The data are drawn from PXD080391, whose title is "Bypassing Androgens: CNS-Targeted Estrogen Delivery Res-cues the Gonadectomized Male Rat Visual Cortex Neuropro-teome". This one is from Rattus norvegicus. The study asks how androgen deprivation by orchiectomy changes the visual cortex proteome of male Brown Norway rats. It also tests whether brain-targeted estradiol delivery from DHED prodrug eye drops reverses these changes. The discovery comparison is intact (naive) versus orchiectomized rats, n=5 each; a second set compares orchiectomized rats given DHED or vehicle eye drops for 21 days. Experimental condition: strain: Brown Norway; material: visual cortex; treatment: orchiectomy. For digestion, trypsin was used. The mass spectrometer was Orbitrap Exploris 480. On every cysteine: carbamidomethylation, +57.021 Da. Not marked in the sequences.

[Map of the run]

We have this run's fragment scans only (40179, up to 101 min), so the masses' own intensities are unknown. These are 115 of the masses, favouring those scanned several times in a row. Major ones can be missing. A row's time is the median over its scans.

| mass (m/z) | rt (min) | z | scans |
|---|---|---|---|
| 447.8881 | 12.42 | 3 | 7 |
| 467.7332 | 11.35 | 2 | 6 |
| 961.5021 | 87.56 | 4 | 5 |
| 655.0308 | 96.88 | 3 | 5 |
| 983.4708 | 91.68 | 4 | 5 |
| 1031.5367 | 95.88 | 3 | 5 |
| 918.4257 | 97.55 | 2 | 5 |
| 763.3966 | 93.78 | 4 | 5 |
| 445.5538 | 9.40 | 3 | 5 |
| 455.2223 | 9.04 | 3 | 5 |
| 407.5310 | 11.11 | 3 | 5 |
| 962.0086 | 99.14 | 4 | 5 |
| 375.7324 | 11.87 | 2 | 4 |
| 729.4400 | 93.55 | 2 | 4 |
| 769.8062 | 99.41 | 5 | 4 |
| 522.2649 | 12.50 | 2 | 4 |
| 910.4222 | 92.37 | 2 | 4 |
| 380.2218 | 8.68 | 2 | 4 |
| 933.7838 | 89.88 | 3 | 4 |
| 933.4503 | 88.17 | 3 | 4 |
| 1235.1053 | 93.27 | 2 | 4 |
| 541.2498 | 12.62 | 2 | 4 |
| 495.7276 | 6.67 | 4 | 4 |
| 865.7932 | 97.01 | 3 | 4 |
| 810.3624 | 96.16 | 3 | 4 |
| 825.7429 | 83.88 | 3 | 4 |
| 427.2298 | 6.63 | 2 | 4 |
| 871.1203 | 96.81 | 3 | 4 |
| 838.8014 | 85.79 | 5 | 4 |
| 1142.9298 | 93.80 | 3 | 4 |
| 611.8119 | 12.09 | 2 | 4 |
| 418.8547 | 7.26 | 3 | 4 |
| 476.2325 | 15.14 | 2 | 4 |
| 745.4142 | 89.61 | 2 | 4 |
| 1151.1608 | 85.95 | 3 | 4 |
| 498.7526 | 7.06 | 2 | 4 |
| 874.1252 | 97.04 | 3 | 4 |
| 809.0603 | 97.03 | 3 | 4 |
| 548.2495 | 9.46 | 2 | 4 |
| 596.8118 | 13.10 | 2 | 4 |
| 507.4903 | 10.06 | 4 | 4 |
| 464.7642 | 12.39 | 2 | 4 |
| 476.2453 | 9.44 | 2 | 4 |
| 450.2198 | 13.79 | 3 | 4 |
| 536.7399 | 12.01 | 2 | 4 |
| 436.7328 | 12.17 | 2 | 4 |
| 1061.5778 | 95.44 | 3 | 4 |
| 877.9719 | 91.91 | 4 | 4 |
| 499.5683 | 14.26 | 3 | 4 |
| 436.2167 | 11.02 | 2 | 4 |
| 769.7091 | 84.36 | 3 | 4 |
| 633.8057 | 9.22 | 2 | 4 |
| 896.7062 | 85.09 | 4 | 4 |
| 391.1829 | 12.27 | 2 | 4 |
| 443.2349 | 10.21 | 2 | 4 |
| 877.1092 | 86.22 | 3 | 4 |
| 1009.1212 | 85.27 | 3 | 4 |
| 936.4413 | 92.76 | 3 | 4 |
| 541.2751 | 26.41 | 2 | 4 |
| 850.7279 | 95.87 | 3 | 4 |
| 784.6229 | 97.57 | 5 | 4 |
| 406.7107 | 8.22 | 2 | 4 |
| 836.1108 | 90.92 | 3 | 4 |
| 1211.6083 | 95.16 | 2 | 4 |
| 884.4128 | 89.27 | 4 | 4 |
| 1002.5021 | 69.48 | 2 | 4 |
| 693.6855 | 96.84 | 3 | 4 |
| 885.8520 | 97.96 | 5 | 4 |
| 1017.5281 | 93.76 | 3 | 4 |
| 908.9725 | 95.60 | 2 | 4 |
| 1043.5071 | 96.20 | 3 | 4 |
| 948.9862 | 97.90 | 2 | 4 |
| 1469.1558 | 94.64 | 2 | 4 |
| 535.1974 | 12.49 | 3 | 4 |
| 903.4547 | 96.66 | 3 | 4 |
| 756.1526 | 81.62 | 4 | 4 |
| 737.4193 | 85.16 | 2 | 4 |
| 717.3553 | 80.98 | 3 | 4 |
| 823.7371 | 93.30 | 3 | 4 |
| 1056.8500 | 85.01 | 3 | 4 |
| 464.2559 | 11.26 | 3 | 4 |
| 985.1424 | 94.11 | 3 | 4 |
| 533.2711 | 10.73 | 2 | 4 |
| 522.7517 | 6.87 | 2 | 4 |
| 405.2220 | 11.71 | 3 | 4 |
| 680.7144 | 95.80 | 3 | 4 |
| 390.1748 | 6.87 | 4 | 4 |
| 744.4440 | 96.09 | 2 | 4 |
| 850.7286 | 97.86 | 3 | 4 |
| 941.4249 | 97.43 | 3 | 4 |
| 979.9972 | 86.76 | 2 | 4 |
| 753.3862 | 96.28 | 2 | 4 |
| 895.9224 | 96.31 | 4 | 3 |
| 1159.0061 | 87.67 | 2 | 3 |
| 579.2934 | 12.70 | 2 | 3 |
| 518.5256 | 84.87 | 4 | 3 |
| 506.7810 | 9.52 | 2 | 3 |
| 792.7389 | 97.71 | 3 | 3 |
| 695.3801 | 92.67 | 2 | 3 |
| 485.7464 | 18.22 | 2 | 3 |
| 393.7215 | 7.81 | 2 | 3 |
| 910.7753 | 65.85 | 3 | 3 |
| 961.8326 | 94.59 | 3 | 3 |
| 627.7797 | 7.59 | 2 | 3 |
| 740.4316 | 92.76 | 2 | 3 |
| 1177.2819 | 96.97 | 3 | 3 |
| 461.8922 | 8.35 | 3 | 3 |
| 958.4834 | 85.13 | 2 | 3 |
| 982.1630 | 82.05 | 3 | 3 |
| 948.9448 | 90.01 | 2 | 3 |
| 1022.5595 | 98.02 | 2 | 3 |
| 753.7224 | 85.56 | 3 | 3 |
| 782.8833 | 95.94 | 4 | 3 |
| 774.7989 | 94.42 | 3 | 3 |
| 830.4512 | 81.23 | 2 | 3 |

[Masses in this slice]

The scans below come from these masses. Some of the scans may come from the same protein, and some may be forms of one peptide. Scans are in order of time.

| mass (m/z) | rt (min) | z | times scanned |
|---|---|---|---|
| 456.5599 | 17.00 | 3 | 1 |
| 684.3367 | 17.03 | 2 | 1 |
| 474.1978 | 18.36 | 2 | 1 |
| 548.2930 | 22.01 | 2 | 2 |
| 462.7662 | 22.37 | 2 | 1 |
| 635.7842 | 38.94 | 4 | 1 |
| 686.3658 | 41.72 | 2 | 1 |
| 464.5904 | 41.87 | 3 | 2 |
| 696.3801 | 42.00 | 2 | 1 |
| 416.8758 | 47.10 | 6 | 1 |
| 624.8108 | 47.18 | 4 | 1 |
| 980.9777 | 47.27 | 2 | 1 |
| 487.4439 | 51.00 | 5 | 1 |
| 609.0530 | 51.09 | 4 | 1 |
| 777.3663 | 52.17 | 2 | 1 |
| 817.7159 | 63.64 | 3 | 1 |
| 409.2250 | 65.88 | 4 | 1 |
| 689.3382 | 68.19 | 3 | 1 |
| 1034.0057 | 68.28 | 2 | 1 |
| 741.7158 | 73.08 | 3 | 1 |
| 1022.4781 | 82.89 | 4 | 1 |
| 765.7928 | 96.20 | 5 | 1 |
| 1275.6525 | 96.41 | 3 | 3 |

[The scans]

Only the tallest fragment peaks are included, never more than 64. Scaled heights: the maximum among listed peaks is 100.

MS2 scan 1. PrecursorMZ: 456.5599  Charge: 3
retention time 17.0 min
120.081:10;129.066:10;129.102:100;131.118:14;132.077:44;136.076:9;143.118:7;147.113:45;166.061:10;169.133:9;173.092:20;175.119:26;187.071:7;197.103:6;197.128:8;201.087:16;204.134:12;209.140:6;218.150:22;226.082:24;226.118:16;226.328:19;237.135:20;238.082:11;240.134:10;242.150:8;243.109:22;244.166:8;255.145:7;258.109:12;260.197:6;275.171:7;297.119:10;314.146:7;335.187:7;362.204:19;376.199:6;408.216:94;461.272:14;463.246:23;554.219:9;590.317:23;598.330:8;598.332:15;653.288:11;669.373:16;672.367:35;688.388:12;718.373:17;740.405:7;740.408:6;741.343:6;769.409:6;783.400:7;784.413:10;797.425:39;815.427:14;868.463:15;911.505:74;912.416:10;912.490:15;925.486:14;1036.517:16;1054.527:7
Top hit: NQAEGAGAAHVSAGK (prob. 99%)
Source protein: Enhancer trap locus 4 (Etl4, A0A8I6GEH8)
Annotated peaks: 129.102: y1-H2O, 147.113: y1, 797.425: y9, 226.082: b2-NH3, 463.246: y11 2+, 243.109: b2, 173.092: y4-NH3 2+, 362.204: y4, 669.373: y7, 1036.517: y12-H2O, 868.463: y10, 461.272: y5, 925.486: y11, 204.134: y2, 258.109: internal AEG, 297.119: b3-NH3, 554.219: b6-NH3, 598.330: y6, 335.187: y7 2+, 275.171: y3, 314.146: b3, 1054.527: y12, 740.405: y8

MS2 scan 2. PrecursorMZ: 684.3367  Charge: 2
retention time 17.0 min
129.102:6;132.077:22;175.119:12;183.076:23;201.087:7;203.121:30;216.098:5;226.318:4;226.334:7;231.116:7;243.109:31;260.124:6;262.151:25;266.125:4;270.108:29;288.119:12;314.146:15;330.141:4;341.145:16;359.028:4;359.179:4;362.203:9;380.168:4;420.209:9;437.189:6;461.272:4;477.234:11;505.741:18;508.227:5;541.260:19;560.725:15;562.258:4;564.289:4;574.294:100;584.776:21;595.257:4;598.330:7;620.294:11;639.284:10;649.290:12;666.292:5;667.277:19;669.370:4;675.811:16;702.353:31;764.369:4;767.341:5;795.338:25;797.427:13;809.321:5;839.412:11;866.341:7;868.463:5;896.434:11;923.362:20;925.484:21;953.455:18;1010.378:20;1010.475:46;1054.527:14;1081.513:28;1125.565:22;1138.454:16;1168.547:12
The same neutral mass as scan 1, at another charge and at about the same time. The peaks in common include scan 1's y4, y5, y6, y7, y9, y10, y11 and y12.
Top hit: NQAEGAGAAHVSAGK (prob. 99%)
Source protein: Enhancer trap locus 4 (Etl4, A0A8I6GEH8)
Annotated peaks: 243.109: b2, 1125.565: y13, 925.484: y11, 314.146: b3, 1054.527: y12, 797.427: y9, 362.203: y4, 598.330: y6, 129.102: y1-H2O, 868.463: y10, 461.272: y5, 669.370: y7
Likely interfering peptide: MVQSGGCSANDSR/2 at m/z 684.79, with 175.119: y1, 231.116: b2, 262.151: y2, 562.258: y5, 649.290: y6, 809.321: y7, 866.341: y8, 923.362: y9, 1138.454: y11

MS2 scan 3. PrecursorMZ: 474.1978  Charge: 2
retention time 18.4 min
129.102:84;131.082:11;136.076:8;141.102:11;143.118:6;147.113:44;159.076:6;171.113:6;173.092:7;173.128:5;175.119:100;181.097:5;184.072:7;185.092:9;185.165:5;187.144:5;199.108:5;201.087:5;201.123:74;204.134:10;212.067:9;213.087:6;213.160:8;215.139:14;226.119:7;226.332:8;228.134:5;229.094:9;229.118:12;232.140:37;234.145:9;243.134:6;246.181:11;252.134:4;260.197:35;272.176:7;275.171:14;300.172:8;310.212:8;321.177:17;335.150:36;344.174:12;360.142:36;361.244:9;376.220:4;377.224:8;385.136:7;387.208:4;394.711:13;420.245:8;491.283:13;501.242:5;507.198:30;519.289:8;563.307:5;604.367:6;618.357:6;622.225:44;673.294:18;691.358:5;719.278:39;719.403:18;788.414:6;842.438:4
Top hit: EVPDGDCR (prob. 99%)
Source protein: Fascin (Fscn1, P85845)
Annotated peaks: 175.119: y1, 201.123: a2, 622.225: y5, 719.278: y6, 335.150: y2, 360.142: y6 2+, 507.198: y4, 229.118: b2, 385.136: internal PDGD
Likely interfering peptide: NNNLAVSSK/2 at m/z 473.75, with 147.113: y1, 229.094: b2, 234.145: y2, 321.177: y3, 420.245: y4, 491.283: y5, 604.367: y6

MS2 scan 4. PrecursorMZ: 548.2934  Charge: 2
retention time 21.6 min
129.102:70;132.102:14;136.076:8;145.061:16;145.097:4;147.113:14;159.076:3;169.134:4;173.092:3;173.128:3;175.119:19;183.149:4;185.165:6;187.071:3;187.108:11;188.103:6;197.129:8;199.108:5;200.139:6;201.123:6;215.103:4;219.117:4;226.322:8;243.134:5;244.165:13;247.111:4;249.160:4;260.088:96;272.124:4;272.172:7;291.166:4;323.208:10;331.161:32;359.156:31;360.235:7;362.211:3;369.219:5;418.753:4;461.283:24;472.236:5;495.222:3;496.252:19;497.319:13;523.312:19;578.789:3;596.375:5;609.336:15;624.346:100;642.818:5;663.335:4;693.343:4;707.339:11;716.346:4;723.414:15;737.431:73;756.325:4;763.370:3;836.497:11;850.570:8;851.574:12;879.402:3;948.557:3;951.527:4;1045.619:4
Top hit: SGDVIYTGRK (prob. 99%)
Source protein: Enhancer trap locus 4 (Etl4, A0A8I6GEH8)
Annotated peaks: 624.346: y5, 260.088: b3, 737.431: y6, 129.102: y1-H2O, 331.161: a4, 359.156: b4, 461.283: y4, 145.061: b2, 147.113: y1, 187.108: internal DV-CO, 836.497: y7, 136.076: immonium Y, 360.235: y3, 369.219: y6 2+, 472.236: b5, 215.103: internal DV, 272.124: internal GDV, 418.753: y7 2+, 951.527: y8, 159.076: internal TG
Likely interfering peptide: LSAKPVPPKPEPKPR/3 at m/z 547.67, with 175.119: y1, 201.123: b2, 272.172: y2, 497.319: y4, 596.375: b6, 723.414: y6, 948.557: y8, 1045.619: y9

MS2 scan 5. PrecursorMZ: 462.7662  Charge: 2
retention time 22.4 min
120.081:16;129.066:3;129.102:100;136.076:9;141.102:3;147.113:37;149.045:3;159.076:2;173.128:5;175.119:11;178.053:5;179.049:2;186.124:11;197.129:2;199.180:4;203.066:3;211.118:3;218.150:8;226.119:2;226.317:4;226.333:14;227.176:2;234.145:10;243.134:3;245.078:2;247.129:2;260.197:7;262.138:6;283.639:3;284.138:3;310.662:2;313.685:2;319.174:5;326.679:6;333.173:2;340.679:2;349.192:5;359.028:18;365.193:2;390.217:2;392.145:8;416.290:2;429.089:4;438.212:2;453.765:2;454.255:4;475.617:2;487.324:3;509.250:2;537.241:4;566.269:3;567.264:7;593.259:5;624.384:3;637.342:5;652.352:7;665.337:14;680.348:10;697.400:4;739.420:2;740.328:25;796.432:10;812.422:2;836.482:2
Top hit: KGDHAGVLK (prob. 99%)
Source protein: Fascin (Fscn1, P85845)
Annotated peaks: 129.102: y1-H2O, 147.113: y1, 665.337: b7, 186.124: b2, 796.432: y8, 260.197: y2, 637.342: a7, 454.255: p-NH3 2+, 566.269: b6, 624.384: y6, 487.324: y5, 283.639: b6 2+, 509.250: b5, 453.765: p-H2O 2+, 416.290: y4, 365.193: internal HAGV, 333.173: b7 2+, 438.212: b4

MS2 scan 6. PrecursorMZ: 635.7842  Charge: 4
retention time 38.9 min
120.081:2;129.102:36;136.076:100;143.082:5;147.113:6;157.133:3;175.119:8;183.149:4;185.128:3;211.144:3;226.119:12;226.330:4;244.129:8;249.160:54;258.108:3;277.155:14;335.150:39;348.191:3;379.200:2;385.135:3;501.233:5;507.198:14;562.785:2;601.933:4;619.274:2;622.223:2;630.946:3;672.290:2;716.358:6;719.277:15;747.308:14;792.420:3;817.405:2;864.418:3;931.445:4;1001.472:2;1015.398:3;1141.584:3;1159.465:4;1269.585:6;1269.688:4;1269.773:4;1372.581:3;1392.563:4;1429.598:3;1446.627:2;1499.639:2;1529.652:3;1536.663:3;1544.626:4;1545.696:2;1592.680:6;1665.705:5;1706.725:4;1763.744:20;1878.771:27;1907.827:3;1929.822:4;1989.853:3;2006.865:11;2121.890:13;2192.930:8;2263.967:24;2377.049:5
Compared with scan 3, the neutral mass is about 1592.73 Da heavier. Recurring here: scan 3's y1, y2, y4, y5 and y6.
Top hit: YLAADKDGNVTCEREVPDGDCR (prob. 99%)
Source protein: Fascin (Fscn1, P85845)
Annotated peaks: 136.076: immonium Y, 249.160: a2, 335.150: y2, 1878.771: y16, 2263.967: y20, 1763.744: y15, 719.277: y6, 507.198: y4, 277.155: b2, 747.308: y12 2+, 2121.890: y18, 2006.865: y17, 2192.930: y19, 175.119: y1, 244.129: internal DK, 1592.680: y13, 2377.049: y21, 143.082: internal AA, 1392.563: y11, 1706.725: y14, 157.133: internal LA-CO, 185.128: internal LA, 1989.853: y17-NH3, 258.108: internal AAD, 385.135: internal PDGD, 348.191: b3, 622.223: y5

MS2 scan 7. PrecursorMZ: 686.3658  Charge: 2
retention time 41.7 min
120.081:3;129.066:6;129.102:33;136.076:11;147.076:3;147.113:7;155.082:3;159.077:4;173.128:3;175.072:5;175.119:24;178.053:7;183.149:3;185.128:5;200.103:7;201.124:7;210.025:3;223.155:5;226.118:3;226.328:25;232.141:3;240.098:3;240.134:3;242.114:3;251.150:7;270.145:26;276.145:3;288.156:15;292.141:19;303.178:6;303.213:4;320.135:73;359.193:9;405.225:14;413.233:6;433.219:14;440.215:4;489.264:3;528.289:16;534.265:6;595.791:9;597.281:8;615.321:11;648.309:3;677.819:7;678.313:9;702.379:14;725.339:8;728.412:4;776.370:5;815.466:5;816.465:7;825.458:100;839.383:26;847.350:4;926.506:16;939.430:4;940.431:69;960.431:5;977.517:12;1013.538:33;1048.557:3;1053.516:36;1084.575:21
Top hit: SSIASTPLSPQAGR (prob. 99%)
Source protein: Enhancer trap locus 4 (Etl4, A0A8I6GEH8)
Annotated peaks: 825.458: y8, 1013.538: y10, 270.145: b3-H2O, 175.119: y1, 1084.575: y11, 926.506: y9, 528.289: y5, 288.156: b3, 615.321: y6, 359.193: b4, 413.233: y8 2+, 303.178: y3, 175.072: b2, 728.412: y7, 147.076: a2, 232.141: y2

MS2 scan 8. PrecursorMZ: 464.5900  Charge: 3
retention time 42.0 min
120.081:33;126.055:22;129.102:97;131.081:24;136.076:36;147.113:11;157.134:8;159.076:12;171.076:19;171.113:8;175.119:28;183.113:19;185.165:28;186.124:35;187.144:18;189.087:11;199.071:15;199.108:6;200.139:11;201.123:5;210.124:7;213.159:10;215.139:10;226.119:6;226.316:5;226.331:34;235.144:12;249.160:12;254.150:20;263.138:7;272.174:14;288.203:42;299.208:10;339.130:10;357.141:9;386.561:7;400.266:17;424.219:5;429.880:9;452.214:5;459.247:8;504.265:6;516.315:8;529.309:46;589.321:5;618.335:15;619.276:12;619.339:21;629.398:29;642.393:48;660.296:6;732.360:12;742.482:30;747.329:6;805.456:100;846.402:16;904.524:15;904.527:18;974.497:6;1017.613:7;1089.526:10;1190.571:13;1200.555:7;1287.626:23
Top hit: ESGTLVYIEKPR (prob. 99%)
Source protein: Enhancer trap locus 4 (Etl4, A0A8I6GEH8)
Annotated peaks: 805.456: y6, 642.393: y5, 529.309: y4, 136.076: immonium Y, 175.119: y1, 400.266: y3, 199.071: b2-H2O, 904.524: y7, 272.174: y2, 732.360: b7-H2O, 189.087: a2, 357.141: b4-H2O, 1017.613: y8
Likely interfering peptide: QVLASAPTDKNLCHFR/4 at m/z 464.99, with 459.247: y3, 619.276: y4, 846.402: y6, 974.497: y7, 1089.526: y8, 1190.571: y9, 1287.626: y10

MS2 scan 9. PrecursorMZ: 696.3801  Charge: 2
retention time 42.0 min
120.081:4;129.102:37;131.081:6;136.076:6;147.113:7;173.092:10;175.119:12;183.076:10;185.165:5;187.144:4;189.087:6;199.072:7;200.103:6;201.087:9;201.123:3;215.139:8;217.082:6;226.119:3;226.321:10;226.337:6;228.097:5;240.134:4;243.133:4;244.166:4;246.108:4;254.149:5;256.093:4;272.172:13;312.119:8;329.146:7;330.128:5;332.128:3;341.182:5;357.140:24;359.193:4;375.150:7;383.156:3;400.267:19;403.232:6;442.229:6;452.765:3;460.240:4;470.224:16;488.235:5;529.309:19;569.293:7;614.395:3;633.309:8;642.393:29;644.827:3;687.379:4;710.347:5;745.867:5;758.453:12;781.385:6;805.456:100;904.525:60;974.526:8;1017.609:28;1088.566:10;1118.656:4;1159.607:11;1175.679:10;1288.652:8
The same neutral mass as scan 8, at another charge and at about the same time. The peaks in common include scan 8's y1, y2, y3, y4, y5, y6, y7 and y8.
Top hit: ESGTLVYIEKPR (prob. 99%)
Source protein: Enhancer trap locus 4 (Etl4, A0A8I6GEH8)
Annotated peaks: 805.456: y6, 904.525: y7, 642.393: y5, 1017.609: y8, 357.140: b4-H2O, 400.267: y3, 529.309: y4, 470.224: b5-H2O, 272.172: y2, 175.119: y1, 1175.679: y10, 215.139: internal TL, 375.150: b4, 569.293: b6-H2O, 199.072: b2-H2O, 189.087: a2, 136.076: immonium Y, 403.232: y6 2+, 217.082: b2, 488.235: b5, 460.240: a5, 187.144: internal TL-CO, 1118.656: y9, 687.379: p-H2O 2+, 256.093: b3-H2O, 246.108: a3, 243.133: internal IE, 359.193: internal SGTL, 452.765: y7 2+
Likely interfering peptide: EAEAQAAMEANSEGSLTRPK/3 at m/z 697.33, with 147.113: y1, 201.087: b2, 244.166: y2, 330.128: b3, 614.395: y5, 758.453: y7, 974.526: y9, 1088.566: y10, 1159.607: y11, 1288.652: y12

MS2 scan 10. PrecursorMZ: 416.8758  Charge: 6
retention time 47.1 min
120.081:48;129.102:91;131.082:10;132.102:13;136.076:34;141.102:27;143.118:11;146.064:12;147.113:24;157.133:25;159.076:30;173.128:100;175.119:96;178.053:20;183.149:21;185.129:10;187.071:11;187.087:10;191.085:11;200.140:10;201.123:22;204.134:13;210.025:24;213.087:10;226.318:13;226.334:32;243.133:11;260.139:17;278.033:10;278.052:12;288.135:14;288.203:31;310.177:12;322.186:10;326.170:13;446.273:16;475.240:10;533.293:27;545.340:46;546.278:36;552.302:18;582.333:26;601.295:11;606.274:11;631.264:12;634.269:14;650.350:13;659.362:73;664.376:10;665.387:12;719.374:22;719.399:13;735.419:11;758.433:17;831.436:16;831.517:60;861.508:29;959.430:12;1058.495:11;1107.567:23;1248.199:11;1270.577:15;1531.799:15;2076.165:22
Top hit: MSIASSHGGHPLDVPDHVIAYHR (prob. 90%)
Source protein: Enhancer trap locus 4 (Etl4, A0A8I6GEH8)
Annotated peaks: 175.119: y1, 659.362: y5, 546.278: y4, 136.076: immonium Y, 1107.567: y9, 758.433: y6, 1531.799: y13, 326.170: internal PLD, 191.085: a2, 475.240: y3

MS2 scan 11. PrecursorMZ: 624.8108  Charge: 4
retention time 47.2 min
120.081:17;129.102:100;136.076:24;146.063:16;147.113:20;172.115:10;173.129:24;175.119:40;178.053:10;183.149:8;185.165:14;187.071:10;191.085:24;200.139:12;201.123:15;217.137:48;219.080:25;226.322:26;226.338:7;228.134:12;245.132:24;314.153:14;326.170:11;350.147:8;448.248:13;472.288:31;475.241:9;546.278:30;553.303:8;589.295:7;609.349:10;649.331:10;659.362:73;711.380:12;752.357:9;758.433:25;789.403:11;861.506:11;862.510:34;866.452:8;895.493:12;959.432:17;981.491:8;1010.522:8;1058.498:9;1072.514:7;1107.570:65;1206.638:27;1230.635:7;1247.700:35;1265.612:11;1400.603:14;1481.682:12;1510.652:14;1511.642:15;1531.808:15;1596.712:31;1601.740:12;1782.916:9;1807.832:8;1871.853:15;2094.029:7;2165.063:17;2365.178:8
Same neutral mass as scan 10, at another charge and at about the same time. The peaks in common include scan 10's y1, y3, y4, y5, y6, y9 and y13.
Top hit: MSIASSHGGHPLDVPDHVIAYHR (prob. 99%)
Source protein: Enhancer trap locus 4 (Etl4, A0A8I6GEH8)
Annotated peaks: 659.362: y5, 1107.570: y9, 175.119: y1, 546.278: y4, 1206.638: y10, 219.080: b2, 758.433: y6, 191.085: a2, 136.076: immonium Y, 2165.063: y20, 1531.808: y13, 314.153: b3-H2O, 448.248: y7 2+, 895.493: y7, 1601.740: b16, 326.170: internal PLD, 475.241: y3, 1782.916: y16, 2365.178: y22, 350.147: internal PDH, 1010.522: y8, 2094.029: y19

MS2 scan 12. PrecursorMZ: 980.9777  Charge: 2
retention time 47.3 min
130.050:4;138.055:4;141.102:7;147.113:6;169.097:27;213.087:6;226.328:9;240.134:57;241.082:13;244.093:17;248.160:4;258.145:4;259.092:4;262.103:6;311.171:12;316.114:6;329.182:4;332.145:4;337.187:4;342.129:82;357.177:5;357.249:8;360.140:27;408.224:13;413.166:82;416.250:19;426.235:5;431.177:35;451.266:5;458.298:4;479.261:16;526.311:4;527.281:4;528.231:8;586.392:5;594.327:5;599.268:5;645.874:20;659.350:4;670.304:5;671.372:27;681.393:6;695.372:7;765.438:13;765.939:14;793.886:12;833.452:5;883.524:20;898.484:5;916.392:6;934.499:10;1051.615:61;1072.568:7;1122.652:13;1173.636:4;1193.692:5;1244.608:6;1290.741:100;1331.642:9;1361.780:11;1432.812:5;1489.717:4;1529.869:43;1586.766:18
Top hit: SSSLPSASGDSSNLPSAPATK (prob. 90%)
Source protein: Enhancer trap locus 4 (Etl4, A0A8I6GEH8)
Annotated peaks: 671.372: y7, 416.250: y4, 1586.766: y17, 244.093: b3-H2O, 793.886: y17 2+, 1331.642: y14, 1072.568: y11, 262.103: b3, 1244.608: y13, 147.113: y1, 357.177: b4-H2O, 1489.717: y16, 248.160: y2

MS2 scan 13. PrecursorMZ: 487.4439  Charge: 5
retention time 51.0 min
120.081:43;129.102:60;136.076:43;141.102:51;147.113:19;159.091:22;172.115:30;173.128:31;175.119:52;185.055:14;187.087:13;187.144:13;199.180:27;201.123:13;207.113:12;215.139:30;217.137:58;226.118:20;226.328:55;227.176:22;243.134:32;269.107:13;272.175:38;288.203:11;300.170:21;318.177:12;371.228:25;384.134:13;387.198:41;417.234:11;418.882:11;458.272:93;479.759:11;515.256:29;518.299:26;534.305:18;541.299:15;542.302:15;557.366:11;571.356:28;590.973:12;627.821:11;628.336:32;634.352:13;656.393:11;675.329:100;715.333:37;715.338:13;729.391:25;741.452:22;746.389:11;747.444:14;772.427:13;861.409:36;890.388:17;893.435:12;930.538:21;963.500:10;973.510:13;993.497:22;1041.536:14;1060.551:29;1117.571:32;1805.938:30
Top hit: MIDMHPQLNVHGPPHTLQPDR (prob. 99%)
Source protein: Enhancer trap locus 4 (Etl4, A0A8I6GEH8)
Annotated peaks: 217.137: a2, 175.119: y1, 387.198: y3, 1117.571: y10, 628.336: y5, 1805.938: y16, 515.256: y4, 1060.551: y9, 729.391: y6, 384.134: internal DMH, 627.821: y11 2+, 418.882: y11 3+, 963.500: y8

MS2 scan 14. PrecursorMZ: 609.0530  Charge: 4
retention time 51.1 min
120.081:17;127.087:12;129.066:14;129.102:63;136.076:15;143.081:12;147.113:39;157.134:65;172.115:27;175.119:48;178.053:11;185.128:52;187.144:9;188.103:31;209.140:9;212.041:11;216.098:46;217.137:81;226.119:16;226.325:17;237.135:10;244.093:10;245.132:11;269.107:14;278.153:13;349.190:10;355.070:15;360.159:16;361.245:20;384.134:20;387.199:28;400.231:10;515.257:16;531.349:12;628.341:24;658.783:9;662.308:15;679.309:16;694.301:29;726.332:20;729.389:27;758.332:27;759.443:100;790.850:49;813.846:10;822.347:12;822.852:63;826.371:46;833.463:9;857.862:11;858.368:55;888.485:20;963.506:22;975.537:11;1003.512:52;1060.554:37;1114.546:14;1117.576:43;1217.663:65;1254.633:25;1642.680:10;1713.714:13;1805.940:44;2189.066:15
Same neutral mass as scan 13, at another charge and at about the same time. Recurring here: scan 13's y3, y4, y5, y6, y8, y9, y10 and y16.
Top hit: MIDMHPQLNVHGPPHTLQPDR (prob. 99%)
Source protein: Enhancer trap locus 4 (Etl4, A0A8I6GEH8)
Annotated peaks: 217.137: a2, 175.119: y1, 1805.940: y16, 1117.576: y10, 1060.554: y9, 387.199: y3, 729.389: y6, 1254.633: y11, 628.341: y5, 963.506: y8, 384.134: internal DMH, 360.159: b3, 515.257: y4, 2189.066: y19, 245.132: b2

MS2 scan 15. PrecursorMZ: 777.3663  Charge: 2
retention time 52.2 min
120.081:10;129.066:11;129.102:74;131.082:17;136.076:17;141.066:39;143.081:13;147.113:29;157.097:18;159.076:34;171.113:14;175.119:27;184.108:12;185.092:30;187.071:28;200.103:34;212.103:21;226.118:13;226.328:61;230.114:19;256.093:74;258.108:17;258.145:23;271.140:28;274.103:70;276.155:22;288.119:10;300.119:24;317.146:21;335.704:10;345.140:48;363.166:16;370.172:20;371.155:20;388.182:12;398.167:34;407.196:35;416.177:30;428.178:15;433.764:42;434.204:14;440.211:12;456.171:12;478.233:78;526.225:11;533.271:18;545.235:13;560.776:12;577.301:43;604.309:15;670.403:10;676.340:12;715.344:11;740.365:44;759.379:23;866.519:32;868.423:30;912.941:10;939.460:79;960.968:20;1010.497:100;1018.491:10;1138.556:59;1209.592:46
Top hit: GTDAAQAAQYVAMEK (prob. 99%)
Source protein: Enhancer trap locus 4 (Etl4, A0A8I6GEH8)
Annotated peaks: 1010.497: y9, 939.460: y8, 478.233: y4, 256.093: b3-H2O, 129.102: y1-H2O, 274.103: b3, 1138.556: y10, 345.140: b4, 1209.592: y11, 740.365: y6, 577.301: y5, 141.066: b2-H2O, 407.196: y3, 398.167: b5-H2O, 200.103: internal AQ, 159.076: b2, 416.177: b5, 868.423: y7, 147.113: y1, 187.071: internal DA, 271.140: internal AAQ, 258.145: y2-H2O, 276.155: y2, 317.146: a4, 136.076: immonium Y, 131.082: a2, 258.108: internal DAA, 363.166: internal AQY, 171.113: internal VA, 434.204: internal AAQY, 143.081: internal AA, 388.182: a5, 560.776: y10-H2O 2+, 526.225: b6-H2O, 288.119: internal TDA

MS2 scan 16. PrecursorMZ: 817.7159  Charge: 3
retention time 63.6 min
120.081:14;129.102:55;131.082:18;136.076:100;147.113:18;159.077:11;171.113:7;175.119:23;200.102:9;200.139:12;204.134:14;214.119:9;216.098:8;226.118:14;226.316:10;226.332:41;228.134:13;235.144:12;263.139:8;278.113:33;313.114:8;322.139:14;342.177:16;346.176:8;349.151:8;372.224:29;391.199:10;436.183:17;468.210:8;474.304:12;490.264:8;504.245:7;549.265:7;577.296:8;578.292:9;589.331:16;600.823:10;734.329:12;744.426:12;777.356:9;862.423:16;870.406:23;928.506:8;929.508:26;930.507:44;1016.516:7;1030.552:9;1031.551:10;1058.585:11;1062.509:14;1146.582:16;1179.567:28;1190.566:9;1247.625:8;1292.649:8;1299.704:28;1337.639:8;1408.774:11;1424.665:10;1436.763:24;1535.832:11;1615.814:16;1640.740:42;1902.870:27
Top hit: SAYNIYVSESFQEAKDESAQGK (prob. 99%)
Source protein: Transcription factor A, mitochondrial (Tfam, Q91ZW1)
Annotated peaks: 136.076: immonium Y, 129.102: y1-H2O, 1640.740: y15, 1902.870: y17, 870.406: y16 2+, 147.113: y1, 131.082: a2, 436.183: b4, 862.423: y8, 120.081: immonium F, 1062.509: y10, 204.134: y2, 322.139: b3, 734.329: y7, 159.077: b2, 1424.665: y13, 391.199: internal YNI, 777.356: y14 2+, 1190.566: y11, 1337.639: y12, 349.151: internal AYN, 490.264: y5, 549.265: b5

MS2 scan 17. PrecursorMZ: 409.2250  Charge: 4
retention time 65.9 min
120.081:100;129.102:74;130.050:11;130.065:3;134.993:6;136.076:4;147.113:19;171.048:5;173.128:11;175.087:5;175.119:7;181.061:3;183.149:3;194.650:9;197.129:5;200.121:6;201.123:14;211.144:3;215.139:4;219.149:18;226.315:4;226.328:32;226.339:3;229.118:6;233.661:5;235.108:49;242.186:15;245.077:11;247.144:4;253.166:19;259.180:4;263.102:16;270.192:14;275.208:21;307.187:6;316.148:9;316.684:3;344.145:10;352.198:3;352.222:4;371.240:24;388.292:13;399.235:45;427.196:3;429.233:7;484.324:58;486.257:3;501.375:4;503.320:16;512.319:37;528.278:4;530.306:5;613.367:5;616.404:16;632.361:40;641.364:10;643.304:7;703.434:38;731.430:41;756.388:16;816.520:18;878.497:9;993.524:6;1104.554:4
Top hit: LRELEDFVEDLKK (prob. 99%)
Source protein: Enhancer trap locus 4 (Etl4, A0A8I6GEH8)
Annotated peaks: 120.081: immonium F, 129.102: y1-H2O, 484.324: a4, 235.108: internal DF-CO, 399.235: b3, 731.430: y6, 632.361: y5, 512.319: b4, 371.240: a3, 275.208: y2, 147.113: y1, 253.166: b2-NH3, 219.149: internal FV-CO, 503.320: y4, 756.388: b6, 263.102: internal DF, 242.186: internal LK, 270.192: b2, 201.123: internal VE-CO, 388.292: y3, 245.077: internal ED, 344.145: internal VED, 641.364: b5, 194.650: y3 2+, 878.497: y7, 229.118: internal VE, 200.121: b3 2+, 993.524: y8, 613.367: a5, 247.144: internal FV, 528.278: internal RELE, 1104.554: y9-H2O, 486.257: internal EDLK, 316.684: y5 2+

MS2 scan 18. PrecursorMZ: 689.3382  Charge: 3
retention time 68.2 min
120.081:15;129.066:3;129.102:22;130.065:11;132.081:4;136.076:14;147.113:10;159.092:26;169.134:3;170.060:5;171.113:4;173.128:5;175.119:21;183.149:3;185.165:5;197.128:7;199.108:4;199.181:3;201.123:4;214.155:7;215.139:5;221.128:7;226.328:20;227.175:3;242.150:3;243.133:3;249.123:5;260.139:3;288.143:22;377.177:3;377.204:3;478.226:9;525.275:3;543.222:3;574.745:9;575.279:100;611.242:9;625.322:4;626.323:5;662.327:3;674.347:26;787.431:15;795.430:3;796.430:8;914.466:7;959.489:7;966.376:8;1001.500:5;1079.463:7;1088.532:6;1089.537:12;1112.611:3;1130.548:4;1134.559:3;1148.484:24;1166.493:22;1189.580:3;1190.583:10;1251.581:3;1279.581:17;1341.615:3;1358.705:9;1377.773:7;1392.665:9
Top hit: SGVDDHPEELSLLVPTSDR (prob. 99%)
Source protein: Dysbindin domain-containing protein 2 (Dbndd2, A0ABK0LCG8)
Annotated peaks: 575.279: y5, 674.347: y6, 1148.484: b11-H2O, 288.143: y5 2+, 1166.493: b11, 175.119: y1, 1279.581: b12, 787.431: y7, 574.745: b11-H2O 2+, 1392.665: b13, 611.242: b6, 478.226: y4, 1358.705: y12, 966.376: b9, 1079.463: b10, 197.128: internal VP, 173.128: internal LS-CO, 215.139: internal EL-CO, 201.123: internal LS, 199.108: internal PT, 171.113: internal PT-CO, 199.181: internal LL-CO, 169.134: internal VP-CO, 227.175: internal LL, 377.177: y3, 1251.581: a12, 243.133: internal EL

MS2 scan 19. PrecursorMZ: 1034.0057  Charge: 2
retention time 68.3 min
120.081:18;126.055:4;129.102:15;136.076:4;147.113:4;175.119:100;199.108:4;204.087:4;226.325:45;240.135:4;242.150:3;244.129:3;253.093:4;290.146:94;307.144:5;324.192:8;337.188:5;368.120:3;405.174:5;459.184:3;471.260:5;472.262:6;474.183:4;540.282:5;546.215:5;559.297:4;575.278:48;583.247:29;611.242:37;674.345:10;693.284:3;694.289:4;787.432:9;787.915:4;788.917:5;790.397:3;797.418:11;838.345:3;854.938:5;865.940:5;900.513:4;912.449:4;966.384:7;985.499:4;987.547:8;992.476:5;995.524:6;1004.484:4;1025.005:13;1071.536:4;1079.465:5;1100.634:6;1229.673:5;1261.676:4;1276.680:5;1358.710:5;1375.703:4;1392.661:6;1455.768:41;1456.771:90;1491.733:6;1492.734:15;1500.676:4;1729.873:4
Top hit: SGVDDHPEELSLLVPTSDR via the M+1 peak (prob. 99%)
Source protein: Dysbindin domain-containing protein 2 (Dbndd2, A0ABK0LCG8)
Annotated peaks: 175.119: y1, 290.146: y2, 1456.771: y13 isotope, 575.278: y5, 1455.768: y13, 611.242: b6, 583.247: a6, 1492.734: b14 isotope, 674.345: y6, 787.432: y7, 987.547: y9, 966.384: b9, 1491.733: b14, 1100.634: y10, 1392.661: b13, 1229.673: y11, 1079.465: b10, 1358.710: y12, 253.093: internal DH, 900.513: y8, 474.183: b5, 787.915: y14-H2O 2+, 199.108: internal PT, 368.120: internal DDH, 244.129: b3

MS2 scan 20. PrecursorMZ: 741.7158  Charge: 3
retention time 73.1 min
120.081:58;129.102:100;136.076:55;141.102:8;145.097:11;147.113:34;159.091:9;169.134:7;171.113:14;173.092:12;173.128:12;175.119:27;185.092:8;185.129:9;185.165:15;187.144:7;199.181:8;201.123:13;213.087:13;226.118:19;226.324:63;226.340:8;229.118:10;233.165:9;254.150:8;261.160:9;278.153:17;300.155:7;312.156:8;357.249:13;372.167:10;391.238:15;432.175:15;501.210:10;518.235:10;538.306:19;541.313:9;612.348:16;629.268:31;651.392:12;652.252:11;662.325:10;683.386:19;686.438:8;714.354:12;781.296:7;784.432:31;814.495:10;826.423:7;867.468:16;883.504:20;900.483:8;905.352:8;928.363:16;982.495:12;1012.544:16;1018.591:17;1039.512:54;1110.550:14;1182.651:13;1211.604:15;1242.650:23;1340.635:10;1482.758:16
Top hit: KNGQLAATVETAGDSELFLMK (prob. 99%)
Source protein: Fascin (Fscn1, P85845)
Annotated peaks: 129.102: y1-H2O, 120.081: immonium F, 1039.512: y9, 147.113: y1, 784.432: b8, 883.504: b9, 683.386: b7, 538.306: y4, 226.118: b2-NH3, 278.153: y2, 1012.544: b10, 612.348: b6, 867.468: y7, 1211.604: y11, 391.238: y3, 1110.550: y10, 651.392: y5, 982.495: y8, 1340.635: y12, 541.313: b5

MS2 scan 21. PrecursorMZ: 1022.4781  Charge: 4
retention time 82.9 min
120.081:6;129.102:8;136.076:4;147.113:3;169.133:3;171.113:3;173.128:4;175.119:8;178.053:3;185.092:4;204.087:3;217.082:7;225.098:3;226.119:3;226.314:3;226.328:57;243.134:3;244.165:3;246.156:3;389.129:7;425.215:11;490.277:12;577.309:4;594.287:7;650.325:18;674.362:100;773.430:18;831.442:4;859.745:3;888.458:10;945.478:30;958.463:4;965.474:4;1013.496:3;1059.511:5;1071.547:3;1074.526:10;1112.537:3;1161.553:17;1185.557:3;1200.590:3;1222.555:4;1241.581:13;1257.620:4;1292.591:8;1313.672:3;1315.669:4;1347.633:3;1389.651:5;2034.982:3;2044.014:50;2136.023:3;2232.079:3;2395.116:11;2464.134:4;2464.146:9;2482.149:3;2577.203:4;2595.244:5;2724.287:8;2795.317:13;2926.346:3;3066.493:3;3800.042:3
Top hit: LSHSPQPPNLGDPVEHLSETSGDSLEAMSEGDVPSPFAR (prob. 99%)
Source protein: Enhancer trap locus 4 (Etl4, A0A8I6GEH8)
Annotated peaks: 674.362: y6, 945.478: y9, 773.430: y7, 650.325: b6, 1161.553: y11, 2795.317: b27, 1241.581: b24 2+, 490.277: y4, 2395.116: b23, 425.215: b4, 1074.526: y10, 888.458: y8, 1292.591: y12, 175.119: y1, 2724.287: b26, 389.129: internal SEGD, 594.287: internal PPNLGD, 217.082: internal SE, 120.081: immonium F, 2595.244: b25, 1389.651: b27-NH3 2+, 1059.511: b20-H2O 2+, 577.309: y5, 173.128: a2, 2464.134: b24-H2O, 2577.203: b25-H2O, 185.092: internal SP, 2926.346: b28, 2482.149: b24, 243.134: internal LE, 171.113: internal LG, 246.156: y2, 225.098: internal SH, 226.119: internal PQ, 2136.023: b20, 2034.982: b19

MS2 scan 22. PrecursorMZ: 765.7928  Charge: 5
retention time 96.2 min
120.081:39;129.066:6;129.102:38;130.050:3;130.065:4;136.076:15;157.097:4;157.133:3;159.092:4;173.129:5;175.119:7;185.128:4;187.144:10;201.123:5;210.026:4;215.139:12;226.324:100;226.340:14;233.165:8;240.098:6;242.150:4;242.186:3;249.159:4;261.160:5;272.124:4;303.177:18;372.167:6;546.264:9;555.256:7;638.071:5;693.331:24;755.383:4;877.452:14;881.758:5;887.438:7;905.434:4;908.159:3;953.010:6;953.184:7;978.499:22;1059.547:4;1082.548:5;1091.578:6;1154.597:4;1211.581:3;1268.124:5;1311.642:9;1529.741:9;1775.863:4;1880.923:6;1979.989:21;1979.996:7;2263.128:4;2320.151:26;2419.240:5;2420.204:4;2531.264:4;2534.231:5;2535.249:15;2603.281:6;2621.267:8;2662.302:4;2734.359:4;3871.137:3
Top hit: YAHLSARPADEIAVDRDVPWGVDSLITLAFQDQR (prob. 99%)
Source protein: Fascin (Fscn1, P85845)
Annotated peaks: 120.081: immonium F, 2320.151: b21, 693.331: y5, 978.499: y8, 303.177: y2, 136.076: immonium Y, 877.452: y7, 546.264: y4, 2621.267: b24, 175.119: y1, 1979.996: b18, 555.256: internal PWGVD, 372.167: b3, 1091.578: y9, 2603.281: b24-H2O, 1880.923: b17, 2534.231: b23, 159.092: immonium W, 2263.128: b20, 2734.359: b25, 272.124: internal GVD, 1211.581: b11

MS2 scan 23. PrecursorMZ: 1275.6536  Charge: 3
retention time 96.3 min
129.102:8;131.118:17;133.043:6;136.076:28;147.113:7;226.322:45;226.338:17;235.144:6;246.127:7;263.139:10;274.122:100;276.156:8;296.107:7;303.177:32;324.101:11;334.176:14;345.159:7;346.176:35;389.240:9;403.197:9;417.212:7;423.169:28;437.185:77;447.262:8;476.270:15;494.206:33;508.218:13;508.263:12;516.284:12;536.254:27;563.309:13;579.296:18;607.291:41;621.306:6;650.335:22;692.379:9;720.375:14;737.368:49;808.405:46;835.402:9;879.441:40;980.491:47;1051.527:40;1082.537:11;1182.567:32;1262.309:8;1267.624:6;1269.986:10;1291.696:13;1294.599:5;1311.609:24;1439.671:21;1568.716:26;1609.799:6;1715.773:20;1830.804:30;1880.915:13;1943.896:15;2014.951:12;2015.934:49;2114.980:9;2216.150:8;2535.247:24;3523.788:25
Top hit: YAHLSARPADEIAVDRDVPWGVDSLITLAFQDQR (prob. 60%)
Source protein: Fascin (Fscn1, P85845), if the peptide is right
Annotated peaks: 879.441: b8-NH3, 303.177: y2, 136.076: immonium Y, 1291.696: y11, 1880.915: b17, 1082.537: b10, 1269.986: p-NH3 3+, 2216.150: y19, 1609.799: b15, 1267.624: b23 2+
Likely interfering peptide: LCYVALDFEQEMATAASSSSLEK/2 at m/z 1275.59, with 147.113: y1, 274.122: b2, 276.156: y2, 389.240: y3, 437.185: b3, 476.270: y4, 536.254: b4, 607.291: b5, 650.335: y6, 720.375: b6, 737.368: y7, 808.405: y8, 835.402: b7, 980.491: y10, 1051.527: y11, 1182.567: y12, 1311.609: y13, 1439.671: y14, 1568.716: y15, 1715.773: y16, 1830.804: y17, 1943.896: y18

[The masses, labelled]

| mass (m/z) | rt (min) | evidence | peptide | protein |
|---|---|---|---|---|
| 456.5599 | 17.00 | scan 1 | NQAEGAGAAHVSAGK | Etl4 |
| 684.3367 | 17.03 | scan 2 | NQAEGAGAAHVSAGK | Etl4 |
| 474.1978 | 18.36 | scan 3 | EVPDGDCR | Fscn1 |
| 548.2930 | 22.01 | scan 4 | SGDVIYTGRK | Etl4 |
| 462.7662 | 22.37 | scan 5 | KGDHAGVLK | Fscn1 |
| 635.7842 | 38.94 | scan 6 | YLAADKDGNVTCEREVPDGDCR | Fscn1 |
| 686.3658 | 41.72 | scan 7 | SSIASTPLSPQAGR | Etl4 |
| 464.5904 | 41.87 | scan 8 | ESGTLVYIEKPR | Etl4 |
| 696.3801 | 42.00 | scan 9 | ESGTLVYIEKPR | Etl4 |
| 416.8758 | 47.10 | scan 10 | MSIASSHGGHPLDVPDHVIAYHR | Etl4 |
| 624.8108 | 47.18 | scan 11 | MSIASSHGGHPLDVPDHVIAYHR | Etl4 |
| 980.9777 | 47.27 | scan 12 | SSSLPSASGDSSNLPSAPATK | Etl4 |
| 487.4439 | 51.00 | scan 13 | MIDMHPQLNVHGPPHTLQPDR | Etl4 |
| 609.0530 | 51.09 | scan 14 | MIDMHPQLNVHGPPHTLQPDR | Etl4 |
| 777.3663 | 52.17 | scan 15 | GTDAAQAAQYVAMEK | Etl4 |
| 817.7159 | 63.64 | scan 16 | SAYNIYVSESFQEAKDESAQGK | Tfam |
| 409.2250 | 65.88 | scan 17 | LRELEDFVEDLKK | Etl4 |
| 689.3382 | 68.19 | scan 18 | SGVDDHPEELSLLVPTSDR | Dbndd2 |
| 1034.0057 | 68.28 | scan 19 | SGVDDHPEELSLLVPTSDR via the M+1 peak | Dbndd2 |
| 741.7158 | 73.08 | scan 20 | KNGQLAATVETAGDSELFLMK | Fscn1 |
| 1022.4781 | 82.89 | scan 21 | LSHSPQPPNLGDPVEHLSETSGDSLEAMSEGDVPSPFAR | Etl4 |
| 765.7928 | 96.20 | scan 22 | YAHLSARPADEIAVDRDVPWGVDSLITLAFQDQR | Fscn1 |
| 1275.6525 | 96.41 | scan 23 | YAHLSARPADEIAVDRDVPWGVDSLITLAFQDQR (uncertain) | Fscn1, if the peptide is right |

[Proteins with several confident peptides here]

- Scans 1, 2, 4, 7, 8, 9, 10, 11, 12, 13, 14, 15, 17 and 21: 10 peptides of Enhancer trap locus 4 (Etl4, A0A8I6GEH8). These scans cover residues 176-214, 456-478, 535-555, 566-577, 658-672, 777-789, 880-894, 1122-1131 and 1861-1895 of its 1992 residues.
- Scans 3, 5, 6, 20 and 22: 5 peptides of Fascin (Fscn1, P85845). These scans cover residues 69-90, 152-185, 359-379 and 471-479 of its 493 residues. Scan 23 may belong here too.